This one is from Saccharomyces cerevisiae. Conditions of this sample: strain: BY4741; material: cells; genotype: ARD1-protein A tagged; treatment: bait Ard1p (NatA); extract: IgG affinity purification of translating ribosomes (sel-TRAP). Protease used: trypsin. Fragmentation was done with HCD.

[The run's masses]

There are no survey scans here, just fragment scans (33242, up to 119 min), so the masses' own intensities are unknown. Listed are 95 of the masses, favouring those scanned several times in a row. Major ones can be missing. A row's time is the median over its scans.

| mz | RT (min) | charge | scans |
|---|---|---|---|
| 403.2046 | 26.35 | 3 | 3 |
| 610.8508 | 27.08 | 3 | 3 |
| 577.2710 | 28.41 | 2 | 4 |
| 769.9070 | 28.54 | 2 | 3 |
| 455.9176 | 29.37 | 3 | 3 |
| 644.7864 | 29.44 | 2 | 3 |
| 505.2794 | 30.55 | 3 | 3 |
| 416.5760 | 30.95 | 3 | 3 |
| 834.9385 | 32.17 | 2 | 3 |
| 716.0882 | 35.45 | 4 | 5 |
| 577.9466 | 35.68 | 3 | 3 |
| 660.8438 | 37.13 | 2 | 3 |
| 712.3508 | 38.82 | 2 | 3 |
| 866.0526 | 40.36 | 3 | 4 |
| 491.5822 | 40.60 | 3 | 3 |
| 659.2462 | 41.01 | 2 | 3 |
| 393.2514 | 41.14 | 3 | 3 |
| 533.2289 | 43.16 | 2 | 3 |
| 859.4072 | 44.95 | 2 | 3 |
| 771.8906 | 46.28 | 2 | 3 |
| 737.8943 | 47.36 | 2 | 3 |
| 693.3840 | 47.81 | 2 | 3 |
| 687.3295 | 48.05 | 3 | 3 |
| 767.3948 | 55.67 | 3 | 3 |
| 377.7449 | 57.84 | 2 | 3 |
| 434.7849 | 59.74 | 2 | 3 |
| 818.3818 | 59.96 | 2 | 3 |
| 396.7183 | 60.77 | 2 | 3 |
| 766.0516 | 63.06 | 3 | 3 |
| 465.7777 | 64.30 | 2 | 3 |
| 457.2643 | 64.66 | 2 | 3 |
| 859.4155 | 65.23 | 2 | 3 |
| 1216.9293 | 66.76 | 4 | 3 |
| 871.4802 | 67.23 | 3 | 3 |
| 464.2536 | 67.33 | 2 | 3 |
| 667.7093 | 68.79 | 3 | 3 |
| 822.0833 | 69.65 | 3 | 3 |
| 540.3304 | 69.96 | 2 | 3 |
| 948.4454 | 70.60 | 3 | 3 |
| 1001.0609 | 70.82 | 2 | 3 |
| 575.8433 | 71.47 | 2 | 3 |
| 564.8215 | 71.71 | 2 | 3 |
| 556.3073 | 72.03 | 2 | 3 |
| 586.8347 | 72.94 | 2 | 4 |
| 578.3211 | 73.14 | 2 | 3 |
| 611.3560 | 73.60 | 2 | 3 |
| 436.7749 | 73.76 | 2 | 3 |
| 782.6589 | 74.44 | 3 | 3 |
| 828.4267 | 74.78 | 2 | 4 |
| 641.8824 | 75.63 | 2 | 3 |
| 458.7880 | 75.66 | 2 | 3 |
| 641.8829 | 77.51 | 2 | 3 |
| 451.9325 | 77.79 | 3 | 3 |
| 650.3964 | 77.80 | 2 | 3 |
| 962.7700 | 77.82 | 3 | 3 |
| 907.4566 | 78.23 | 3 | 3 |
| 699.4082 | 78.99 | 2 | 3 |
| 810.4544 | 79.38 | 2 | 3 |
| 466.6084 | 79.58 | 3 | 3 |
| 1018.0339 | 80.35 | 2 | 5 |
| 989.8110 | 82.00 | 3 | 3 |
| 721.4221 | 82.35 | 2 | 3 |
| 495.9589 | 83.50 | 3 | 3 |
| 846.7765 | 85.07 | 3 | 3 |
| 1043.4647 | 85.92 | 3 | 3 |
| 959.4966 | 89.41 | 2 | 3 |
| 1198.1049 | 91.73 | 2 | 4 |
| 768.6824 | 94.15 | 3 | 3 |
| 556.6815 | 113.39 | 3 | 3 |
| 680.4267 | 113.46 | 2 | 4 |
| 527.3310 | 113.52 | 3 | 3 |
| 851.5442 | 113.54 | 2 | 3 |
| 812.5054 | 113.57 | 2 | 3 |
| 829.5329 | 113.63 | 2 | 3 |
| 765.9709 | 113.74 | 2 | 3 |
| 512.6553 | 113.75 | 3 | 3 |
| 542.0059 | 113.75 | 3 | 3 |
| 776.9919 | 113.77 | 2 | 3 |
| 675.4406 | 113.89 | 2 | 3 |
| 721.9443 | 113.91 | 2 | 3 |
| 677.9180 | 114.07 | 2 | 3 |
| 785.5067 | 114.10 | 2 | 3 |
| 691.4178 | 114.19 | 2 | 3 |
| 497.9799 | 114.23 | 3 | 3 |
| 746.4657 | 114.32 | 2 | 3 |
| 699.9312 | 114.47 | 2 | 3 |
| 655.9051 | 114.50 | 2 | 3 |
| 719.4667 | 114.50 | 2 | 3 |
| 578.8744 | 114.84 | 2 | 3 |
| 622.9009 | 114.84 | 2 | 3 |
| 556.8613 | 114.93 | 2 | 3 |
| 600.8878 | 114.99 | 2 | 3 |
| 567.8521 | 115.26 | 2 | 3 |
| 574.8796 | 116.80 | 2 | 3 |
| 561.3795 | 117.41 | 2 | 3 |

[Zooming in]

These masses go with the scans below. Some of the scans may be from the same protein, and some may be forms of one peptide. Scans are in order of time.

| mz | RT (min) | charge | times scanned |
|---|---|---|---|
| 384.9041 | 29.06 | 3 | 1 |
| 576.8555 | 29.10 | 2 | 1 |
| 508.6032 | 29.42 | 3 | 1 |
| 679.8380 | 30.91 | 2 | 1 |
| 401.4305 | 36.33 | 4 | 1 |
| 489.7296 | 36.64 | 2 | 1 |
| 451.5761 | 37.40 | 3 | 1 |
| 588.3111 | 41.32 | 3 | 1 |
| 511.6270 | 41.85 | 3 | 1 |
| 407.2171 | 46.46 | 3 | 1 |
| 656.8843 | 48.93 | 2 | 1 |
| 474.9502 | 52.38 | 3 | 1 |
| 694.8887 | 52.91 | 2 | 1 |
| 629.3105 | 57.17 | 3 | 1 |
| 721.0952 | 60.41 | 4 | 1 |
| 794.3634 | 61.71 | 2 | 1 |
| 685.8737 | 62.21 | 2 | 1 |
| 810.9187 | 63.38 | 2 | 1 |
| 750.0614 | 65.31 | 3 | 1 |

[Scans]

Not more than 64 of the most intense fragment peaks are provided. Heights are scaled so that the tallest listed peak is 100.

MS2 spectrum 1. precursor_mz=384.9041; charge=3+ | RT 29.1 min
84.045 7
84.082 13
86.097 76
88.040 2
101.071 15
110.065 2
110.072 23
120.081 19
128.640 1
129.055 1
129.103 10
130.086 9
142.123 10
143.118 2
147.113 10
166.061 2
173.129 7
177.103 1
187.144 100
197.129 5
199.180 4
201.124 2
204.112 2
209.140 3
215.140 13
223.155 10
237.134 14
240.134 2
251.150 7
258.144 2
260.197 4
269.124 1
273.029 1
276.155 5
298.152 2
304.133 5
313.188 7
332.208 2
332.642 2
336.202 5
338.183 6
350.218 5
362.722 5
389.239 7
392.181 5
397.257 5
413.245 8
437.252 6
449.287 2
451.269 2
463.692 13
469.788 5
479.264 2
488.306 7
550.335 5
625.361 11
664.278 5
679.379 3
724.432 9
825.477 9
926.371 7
Explained peaks:
147.113	y1
276.155	y2
389.239	y3
488.306	y4
625.361	y5
313.188	y5^2+
724.432	y6
362.722	y6^2+
825.477	y7
413.245	y7^2+
469.788	y8^2+
215.140	b2
129.103	y1-18
130.086	y1-17
258.144	y2-18
197.129	b2-18
187.144	a2
173.129	internal TV-28
201.124	internal TV
209.140	internal VH-28
237.134	internal VH
336.202	internal VHV
338.183	internal TVH
350.218	internal HVI
437.252	internal TVHV
449.287	internal VHVI
451.269	internal ITVH
479.264	internal HVIE
84.045	Imm-E-18
84.082	Imm-K-17
86.097	Imm-L/I
110.072	Imm-H
Peptide call: TIITVHVIEK
Match confidence: 99%
From: rRNA biogenesis protein RRP5 (RRP5, Q05022)

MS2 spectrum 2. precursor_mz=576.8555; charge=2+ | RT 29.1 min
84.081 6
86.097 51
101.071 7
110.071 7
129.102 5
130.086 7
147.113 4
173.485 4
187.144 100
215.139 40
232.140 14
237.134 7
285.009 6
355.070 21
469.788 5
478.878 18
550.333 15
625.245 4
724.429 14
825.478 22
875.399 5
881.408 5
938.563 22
Same neutral mass as scan 1, in a different charge state and at about the same time. The peaks in common include scan 1's b2, y1, y6, y7 and y8^2+.
Explained peaks:
147.113	y1
724.429	y6
825.478	y7
938.563	y8
469.788	y8^2+
215.139	b2
129.102	y1-18
130.086	y1-17
187.144	a2
237.134	internal VH
84.081	Imm-K-17
86.097	Imm-L/I
110.071	Imm-H
Peptide call: TIITVHVIEK
Match confidence: 90%
From: rRNA biogenesis protein RRP5 (RRP5, Q05022)

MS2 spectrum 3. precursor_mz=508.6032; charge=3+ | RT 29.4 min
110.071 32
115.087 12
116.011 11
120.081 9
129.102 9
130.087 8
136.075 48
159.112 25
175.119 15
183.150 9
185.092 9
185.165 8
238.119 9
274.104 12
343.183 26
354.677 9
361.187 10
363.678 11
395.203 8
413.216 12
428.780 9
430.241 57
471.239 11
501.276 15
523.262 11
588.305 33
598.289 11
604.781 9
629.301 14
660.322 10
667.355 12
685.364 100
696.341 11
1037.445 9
Explained peaks:
175.119	y1
430.241	y4
501.276	y5
588.305	y6
685.364	y7
343.183	y7^2+
471.239	b4
629.301	b6
363.678	b7^2+
413.216	y4-17
667.355	y7-18
354.677	b7-18^2+
185.092	internal PS
110.071	Imm-H
136.075	Imm-Y
Peptide call: GYLHGTPLPSAPGTR
Match confidence: 99%
From: Ribosome biogenesis protein BMS1 (BMS1, Q08965)

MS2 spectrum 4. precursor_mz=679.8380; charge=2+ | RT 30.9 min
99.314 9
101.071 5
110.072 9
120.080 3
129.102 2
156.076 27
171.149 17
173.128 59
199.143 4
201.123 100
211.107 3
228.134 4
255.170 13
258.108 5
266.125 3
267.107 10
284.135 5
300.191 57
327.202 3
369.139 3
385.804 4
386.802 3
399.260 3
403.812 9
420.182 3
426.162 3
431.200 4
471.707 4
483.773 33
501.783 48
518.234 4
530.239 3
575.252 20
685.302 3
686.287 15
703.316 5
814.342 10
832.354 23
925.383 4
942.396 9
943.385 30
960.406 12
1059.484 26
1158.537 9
Explained peaks:
156.076	y1
284.135	y2
431.200	y3
518.234	y4
575.252	y5
703.316	y6
832.354	y7
960.406	y8
1059.484	y9
530.239	y9^2+
1158.537	y10
201.123	b2
300.191	b3
399.260	b4
266.125	y2-18
267.107	y2-17
685.302	y6-18
686.287	y6-17
814.342	y7-18
942.396	y8-18
943.385	y8-17
471.707	y8-18^2+
173.128	a2
171.149	internal VV-28
199.143	internal VV
228.134	internal VQ
258.108	internal QE
327.202	internal VVQ
101.071	Imm-Q
110.072	Imm-H
120.080	Imm-F
Peptide call: SLVVQEQGSFQH
Match confidence: 99%
From: Small ribosomal subunit protein uS13A (RPS18A, P0CX55)

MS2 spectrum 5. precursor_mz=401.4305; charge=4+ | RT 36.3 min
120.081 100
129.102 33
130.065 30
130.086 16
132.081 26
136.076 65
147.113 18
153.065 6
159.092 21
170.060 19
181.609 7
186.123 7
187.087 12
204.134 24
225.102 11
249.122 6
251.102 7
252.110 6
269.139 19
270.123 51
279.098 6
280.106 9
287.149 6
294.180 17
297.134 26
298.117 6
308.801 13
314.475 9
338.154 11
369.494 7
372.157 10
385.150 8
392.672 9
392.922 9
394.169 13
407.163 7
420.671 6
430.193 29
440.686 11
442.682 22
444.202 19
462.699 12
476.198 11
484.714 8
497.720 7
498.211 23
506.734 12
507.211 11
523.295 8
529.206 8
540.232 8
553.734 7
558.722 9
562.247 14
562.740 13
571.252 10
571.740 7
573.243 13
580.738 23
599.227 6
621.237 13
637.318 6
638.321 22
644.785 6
Explained peaks: none made
Peptide call: no reliable match

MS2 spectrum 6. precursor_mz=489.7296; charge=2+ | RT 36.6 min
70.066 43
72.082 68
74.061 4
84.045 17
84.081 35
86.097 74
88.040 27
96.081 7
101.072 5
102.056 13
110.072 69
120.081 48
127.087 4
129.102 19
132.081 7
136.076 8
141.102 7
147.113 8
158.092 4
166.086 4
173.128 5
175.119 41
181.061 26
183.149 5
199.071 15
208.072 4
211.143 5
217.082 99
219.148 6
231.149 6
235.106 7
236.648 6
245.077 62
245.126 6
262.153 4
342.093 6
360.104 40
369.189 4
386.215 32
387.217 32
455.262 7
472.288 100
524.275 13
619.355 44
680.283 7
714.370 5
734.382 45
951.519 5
Explained peaks:
175.119	y1
262.153	y2
472.288	y4
236.648	y4^2+
619.355	y5
734.382	y6
245.077	b2
360.104	b3
158.092	y1-17
245.126	y2-17
455.262	y4-17
342.093	b3-18
88.040	a1
217.082	a2
183.149	internal PL-28
211.143	internal PL
70.066	Imm-P
84.045	Imm-E-18
86.097	Imm-L/I
102.056	Imm-E
120.081	Imm-F
Peptide call: DEDFPLSR
Match confidence: 99%
From: rRNA biogenesis protein RRP5 (RRP5, Q05022)

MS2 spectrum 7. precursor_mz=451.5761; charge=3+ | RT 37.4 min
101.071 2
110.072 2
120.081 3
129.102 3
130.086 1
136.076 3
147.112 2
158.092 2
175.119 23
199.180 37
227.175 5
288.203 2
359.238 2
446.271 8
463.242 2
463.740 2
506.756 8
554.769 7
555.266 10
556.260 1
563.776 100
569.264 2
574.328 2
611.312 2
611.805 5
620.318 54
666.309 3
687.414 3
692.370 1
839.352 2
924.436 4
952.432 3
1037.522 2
Explained peaks:
175.119	y1
506.756	y9^2+
563.776	y10^2+
620.318	y11^2+
227.175	b2
158.092	y1-17
554.769	y10-18^2+
555.266	y10-17^2+
611.312	y11-18^2+
611.805	y11-17^2+
199.180	a2
101.071	Imm-Q
Peptide call: LLNISIQGSTER with a sodium ion in place of a proton (+21.982 Da) (unlocalised)
Match confidence: 25%
Runners-up: ILQM[Oxidation]GSGHTKHK (25%)
Different peptides fit this precursor.
From: Glucose transport transcription regulator RGT1 (RGT1, P32862), if the peptide is right

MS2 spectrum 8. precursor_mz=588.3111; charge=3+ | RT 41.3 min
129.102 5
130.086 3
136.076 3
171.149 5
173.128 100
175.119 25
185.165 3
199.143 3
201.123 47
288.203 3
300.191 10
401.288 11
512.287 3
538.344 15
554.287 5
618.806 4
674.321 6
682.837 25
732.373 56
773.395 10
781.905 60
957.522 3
Compared with scan 4, the neutral mass is about 404.25 Da heavier. The peaks in common include that scan's b2 and b3. Moved by the same mass, divided by the ion's charge: that scan's y9^2+ to 732.373 (y12^2+ here).
Explained peaks:
175.119	y1
288.203	y2
401.288	y3
538.344	y4
957.522	y8
618.806	y10^2+
682.837	y11^2+
732.373	y12^2+
781.905	y13^2+
201.123	b2
300.191	b3
674.321	y11-17^2+
773.395	y13-17^2+
173.128	a2
171.149	internal VV-28
199.143	internal VV
Peptide call: SLVVQEQGSFQHILR, carrying a sodium ion in place of a proton (+21.982 Da) at an undetermined site
Match confidence: 90%
From: Small ribosomal subunit protein uS13A (RPS18A, P0CX55)

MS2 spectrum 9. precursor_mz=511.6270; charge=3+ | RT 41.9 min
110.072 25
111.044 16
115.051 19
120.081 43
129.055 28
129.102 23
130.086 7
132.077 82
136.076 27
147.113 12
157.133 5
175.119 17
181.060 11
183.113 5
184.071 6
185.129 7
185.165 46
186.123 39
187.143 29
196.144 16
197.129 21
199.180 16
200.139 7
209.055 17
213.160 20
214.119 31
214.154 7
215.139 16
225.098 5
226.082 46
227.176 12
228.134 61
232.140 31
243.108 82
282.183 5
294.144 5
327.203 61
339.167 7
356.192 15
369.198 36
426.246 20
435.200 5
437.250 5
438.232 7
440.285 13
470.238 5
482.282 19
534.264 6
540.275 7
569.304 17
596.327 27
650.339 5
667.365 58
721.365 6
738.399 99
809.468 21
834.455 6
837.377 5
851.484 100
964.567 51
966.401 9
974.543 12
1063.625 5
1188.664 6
Explained peaks:
175.119	y1
232.140	y2
369.198	y3
482.282	y4
596.327	y5
667.365	y6
738.399	y7
851.484	y8
426.246	y8^2+
964.567	y9
243.108	b2
356.192	b3
470.238	b4
569.304	b5
650.339	y6-17
834.455	y8-17
225.098	b2-18
226.082	b2-17
339.167	b3-17
157.133	internal LA-28
185.129	internal LA
185.165	internal VI-28
186.123	internal NV-28
199.180	internal IL-28
200.139	internal LN-28
213.160	internal VI
214.119	internal NV
227.176	internal IL
228.134	internal LN
327.203	internal LNV
440.285	internal LNVI
110.072	Imm-H
Peptide call: NQLNVILAANLHGR
Match confidence: 99%
From: rRNA biogenesis protein RRP5 (RRP5, Q05022)

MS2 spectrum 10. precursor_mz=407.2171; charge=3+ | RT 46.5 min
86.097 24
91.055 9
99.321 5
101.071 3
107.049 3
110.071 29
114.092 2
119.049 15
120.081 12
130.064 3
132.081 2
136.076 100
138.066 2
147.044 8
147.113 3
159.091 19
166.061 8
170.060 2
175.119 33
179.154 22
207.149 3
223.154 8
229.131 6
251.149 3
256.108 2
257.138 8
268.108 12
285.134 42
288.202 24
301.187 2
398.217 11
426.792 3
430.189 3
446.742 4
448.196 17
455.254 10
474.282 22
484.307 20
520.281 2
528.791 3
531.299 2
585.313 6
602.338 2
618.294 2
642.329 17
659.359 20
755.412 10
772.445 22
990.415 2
Explained peaks:
175.119	y1
288.202	y2
474.282	y3
602.338	y4
659.359	y5
772.445	y6
455.254	y7^2+
528.791	y8^2+
448.196	b3
618.294	b5
229.131	y3-17^2+
585.313	y4-17
642.329	y5-17
755.412	y6-17
446.742	y7-17^2+
520.281	y8-17^2+
430.189	b3-18
223.154	internal HI-28
251.149	internal HI
257.138	internal FH-28
285.134	internal FH
398.217	internal FHI
86.097	Imm-L/I
101.071	Imm-Q
110.071	Imm-H
120.081	Imm-F
136.076	Imm-Y
159.091	Imm-W
Peptide call: YFHIGQWLR
Match confidence: 99%
From: rRNA biogenesis protein RRP5 (RRP5, Q05022)

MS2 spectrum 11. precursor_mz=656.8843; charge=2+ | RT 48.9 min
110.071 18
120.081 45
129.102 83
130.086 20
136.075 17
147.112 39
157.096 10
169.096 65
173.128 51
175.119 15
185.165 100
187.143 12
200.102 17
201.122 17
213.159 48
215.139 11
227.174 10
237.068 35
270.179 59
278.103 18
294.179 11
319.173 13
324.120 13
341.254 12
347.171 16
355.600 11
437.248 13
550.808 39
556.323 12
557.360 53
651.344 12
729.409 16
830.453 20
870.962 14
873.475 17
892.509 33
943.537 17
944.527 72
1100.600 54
Explained peaks:
147.112	y1
294.179	y2
873.475	y7
437.248	y7^2+
944.527	y8
1100.600	y10
550.808	y10^2+
213.159	b2
270.179	b3
129.102	y1-18
130.086	y1-17
185.165	a2
157.096	internal GV
110.071	Imm-H
120.081	Imm-F
Peptide call: VLGVATHLDLFK
Match confidence: 99%
From: Ribosome biogenesis protein BMS1 (BMS1, Q08965)

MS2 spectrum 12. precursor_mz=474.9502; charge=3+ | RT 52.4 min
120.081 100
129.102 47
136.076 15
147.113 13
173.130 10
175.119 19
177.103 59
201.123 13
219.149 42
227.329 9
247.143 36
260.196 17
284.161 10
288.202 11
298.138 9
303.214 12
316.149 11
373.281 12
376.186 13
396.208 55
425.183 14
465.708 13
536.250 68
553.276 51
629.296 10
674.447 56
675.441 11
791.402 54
Explained peaks:
147.113	y1
260.196	y2
373.281	y3
674.447	y6
553.276	b4
129.102	y1-18
536.250	b4-17
173.130	internal VT-28
201.123	internal VT
425.183	internal FYN
120.081	Imm-F
136.076	Imm-Y
Peptide call: KFYNPVTSLLLK
Match confidence: 90%
From: Ribosome biogenesis protein BMS1 (BMS1, Q08965)

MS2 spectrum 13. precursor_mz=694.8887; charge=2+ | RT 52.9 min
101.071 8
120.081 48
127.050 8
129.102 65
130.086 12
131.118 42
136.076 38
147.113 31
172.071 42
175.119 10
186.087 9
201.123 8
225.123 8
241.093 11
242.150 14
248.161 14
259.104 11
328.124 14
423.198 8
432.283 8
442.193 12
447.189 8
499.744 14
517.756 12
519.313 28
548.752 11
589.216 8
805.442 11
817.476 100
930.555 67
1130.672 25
Explained peaks:
147.113	y1
248.161	y2
432.283	y4
519.313	y5
817.476	y8
930.555	y9
1130.672	y11
172.071	b2
259.104	b3
129.102	y1-18
130.086	y1-17
241.093	b3-18
328.124	b4-18
442.193	b5-17
186.087	internal GQ
201.123	internal SL
242.150	internal QI
101.071	Imm-Q
Peptide call: NGSSLLGQISAITK
Match confidence: 99%
From: rRNA biogenesis protein RRP5 (RRP5, Q05022)

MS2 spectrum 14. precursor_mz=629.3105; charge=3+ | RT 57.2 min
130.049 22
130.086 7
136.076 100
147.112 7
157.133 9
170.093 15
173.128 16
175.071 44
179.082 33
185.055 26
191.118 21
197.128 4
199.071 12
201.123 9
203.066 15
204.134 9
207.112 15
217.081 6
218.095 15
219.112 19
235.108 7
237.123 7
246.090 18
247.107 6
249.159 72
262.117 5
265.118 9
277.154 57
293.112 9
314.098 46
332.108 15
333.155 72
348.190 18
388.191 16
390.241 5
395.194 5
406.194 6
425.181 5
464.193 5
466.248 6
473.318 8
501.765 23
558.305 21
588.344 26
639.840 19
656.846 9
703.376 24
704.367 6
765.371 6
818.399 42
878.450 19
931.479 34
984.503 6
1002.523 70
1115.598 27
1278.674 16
Explained peaks:
147.112	y1
204.134	y2
473.318	y4
588.344	y5
703.376	y6
818.399	y7
931.479	y8
466.248	y8^2+
1002.523	y9
501.765	y9^2+
1115.598	y10
558.305	y10^2+
1278.674	y11
639.840	y11^2+
203.066	b2
332.108	b3
130.086	y1-17
984.503	y9-18
185.055	b2-18
314.098	b3-18
175.071	a2
199.071	internal SE-18
217.081	internal SE
249.159	internal YL-28
265.118	internal EY-28
277.154	internal YL
293.112	internal EY
348.190	internal YLA
390.241	internal LYL
406.194	internal EYL
136.076	Imm-Y
Peptide call: DSEYLYLALDDDRLGK
Match confidence: 99%
From: rRNA biogenesis protein RRP5 (RRP5, Q05022)

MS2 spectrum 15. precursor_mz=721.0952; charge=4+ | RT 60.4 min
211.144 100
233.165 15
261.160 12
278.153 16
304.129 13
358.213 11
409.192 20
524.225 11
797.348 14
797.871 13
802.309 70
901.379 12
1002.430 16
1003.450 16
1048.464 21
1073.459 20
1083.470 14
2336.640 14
Explained peaks:
278.153	y2
409.192	y3
524.225	y4
802.309	y6
901.379	y7
1002.430	y8
1073.459	y9
1083.470	y19^2+
211.144	b2
233.165	internal LF-28
261.160	internal LF
358.213	internal PLF
Peptide call: LPLFSSAADDGTIHVFHATVYDDMMK
Match confidence: 90%
From: Ribosome biogenesis protein ERB1 (ERB1, Q04660)

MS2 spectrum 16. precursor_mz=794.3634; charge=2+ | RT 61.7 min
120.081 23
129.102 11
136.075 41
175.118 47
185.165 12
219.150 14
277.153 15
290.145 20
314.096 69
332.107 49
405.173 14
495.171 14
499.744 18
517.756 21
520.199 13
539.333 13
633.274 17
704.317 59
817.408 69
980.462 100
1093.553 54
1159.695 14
Against scan 14, the neutral mass is about 298.20 Da lighter. Shared peaks include that scan's b3. Moved by the same mass: scan 14's y4 to 175.118 (y1 here), y5 to 290.145 (y2 here), y6 to 405.173 (y3 here), y7 to 520.199 (y4 here), y8 to 633.274 (y5 here).
Explained peaks:
175.118	y1
290.145	y2
405.173	y3
520.199	y4
633.274	y5
704.317	y6
817.408	y7
980.462	y8
1093.553	y9
332.107	b3
495.171	b4
314.096	b3-18
277.153	internal YL
136.075	Imm-Y
Peptide call: DSEYLYLALDDDR
Match confidence: 99%
From: rRNA biogenesis protein RRP5 (RRP5, Q05022)

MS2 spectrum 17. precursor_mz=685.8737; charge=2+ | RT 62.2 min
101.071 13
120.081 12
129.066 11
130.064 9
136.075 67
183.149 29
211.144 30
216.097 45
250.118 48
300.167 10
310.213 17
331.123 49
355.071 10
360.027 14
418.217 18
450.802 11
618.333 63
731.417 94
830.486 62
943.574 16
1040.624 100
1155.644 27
Explained peaks:
418.217	y3
618.333	y5
731.417	y6
830.486	y7
943.574	y8
1040.624	y9
1155.644	y10
216.097	b2
331.123	b3
183.149	internal PL-28
211.144	internal PL
310.213	internal PLV
Peptide call: TNDPLVLSLGWR
Match confidence: 99%
From: Ribosome biogenesis protein BMS1 (BMS1, Q08965)

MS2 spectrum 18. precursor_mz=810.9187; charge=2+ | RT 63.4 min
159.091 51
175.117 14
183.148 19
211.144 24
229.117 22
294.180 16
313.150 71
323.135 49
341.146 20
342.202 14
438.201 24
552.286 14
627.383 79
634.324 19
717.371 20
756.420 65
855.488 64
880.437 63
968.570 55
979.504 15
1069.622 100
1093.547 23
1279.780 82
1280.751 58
Explained peaks:
717.371	y6
880.437	y7
979.504	y8
1093.547	y9
229.117	b2
342.202	b3
159.091	Imm-W
Peptide call: IDLWNVYVDQEVK
Match confidence: 99%
From: rRNA biogenesis protein RRP5 (RRP5, Q05022)

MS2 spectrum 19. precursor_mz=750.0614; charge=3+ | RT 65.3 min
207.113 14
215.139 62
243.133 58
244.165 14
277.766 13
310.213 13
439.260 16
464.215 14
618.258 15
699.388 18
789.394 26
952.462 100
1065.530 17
Explained peaks:
789.394	y7
952.462	y8
1065.530	y9
243.133	b2
699.388	b6
439.260	b4-18
215.139	a2
Peptide call: IELTIEPSSVNIYADEDLVK
Match confidence: 90%
From: rRNA biogenesis protein RRP5 (RRP5, Q05022)

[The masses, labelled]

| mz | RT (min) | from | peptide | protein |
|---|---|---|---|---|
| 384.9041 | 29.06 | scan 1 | TIITVHVIEK | RRP5 |
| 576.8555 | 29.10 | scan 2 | TIITVHVIEK | RRP5 |
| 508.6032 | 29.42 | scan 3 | GYLHGTPLPSAPGTR | BMS1 |
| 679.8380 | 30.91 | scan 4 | SLVVQEQGSFQH | RPS18A |
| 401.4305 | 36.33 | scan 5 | no label | - |
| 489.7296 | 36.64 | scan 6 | DEDFPLSR | RRP5 |
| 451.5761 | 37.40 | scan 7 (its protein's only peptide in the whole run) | LLNISIQGSTER, carrying a sodium ion in place of a proton (+21.982 Da) at an undetermined site (only a guess) | RGT1, if the peptide is right (rests on one peptide) |
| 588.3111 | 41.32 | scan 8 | SLVVQEQGSFQHILR plus a sodium ion in place of a proton (+21.982 Da), site not determined | RPS18A |
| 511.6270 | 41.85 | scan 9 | NQLNVILAANLHGR | RRP5 |
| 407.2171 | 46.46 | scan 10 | YFHIGQWLR | RRP5 |
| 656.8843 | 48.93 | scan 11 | VLGVATHLDLFK | BMS1 |
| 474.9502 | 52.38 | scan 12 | KFYNPVTSLLLK | BMS1 |
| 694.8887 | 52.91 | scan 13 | NGSSLLGQISAITK | RRP5 |
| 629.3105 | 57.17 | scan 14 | DSEYLYLALDDDRLGK | RRP5 |
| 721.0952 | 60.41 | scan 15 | LPLFSSAADDGTIHVFHATVYDDMMK | ERB1 |
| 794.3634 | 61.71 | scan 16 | DSEYLYLALDDDR | RRP5 |
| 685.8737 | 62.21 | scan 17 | TNDPLVLSLGWR | BMS1 |
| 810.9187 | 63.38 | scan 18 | IDLWNVYVDQEVK | RRP5 |
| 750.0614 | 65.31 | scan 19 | IELTIEPSSVNIYADEDLVK | RRP5 |

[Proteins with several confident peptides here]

- Scans 1, 2, 6, 9, 10, 13, 14, 16, 18 and 19: 9 peptides of rRNA biogenesis protein RRP5 (RRP5, Q05022). These scans cover residues 10-17, 118-131, 207-215, 236-255, 444-459, 697-706, 908-921 and 1652-1664 of its 1729 residues.
- Scans 3, 11, 12 and 17: 4 peptides of Ribosome biogenesis protein BMS1 (BMS1, Q08965). These scans cover residues 167-178, 273-287, 841-852 and 1013-1024 of its 1183 residues.
- Scans 4 and 8: 2 peptides of Small ribosomal subunit protein uS13A (RPS18A, P0CX55). These scans cover residues 2-16 of its 146 residues.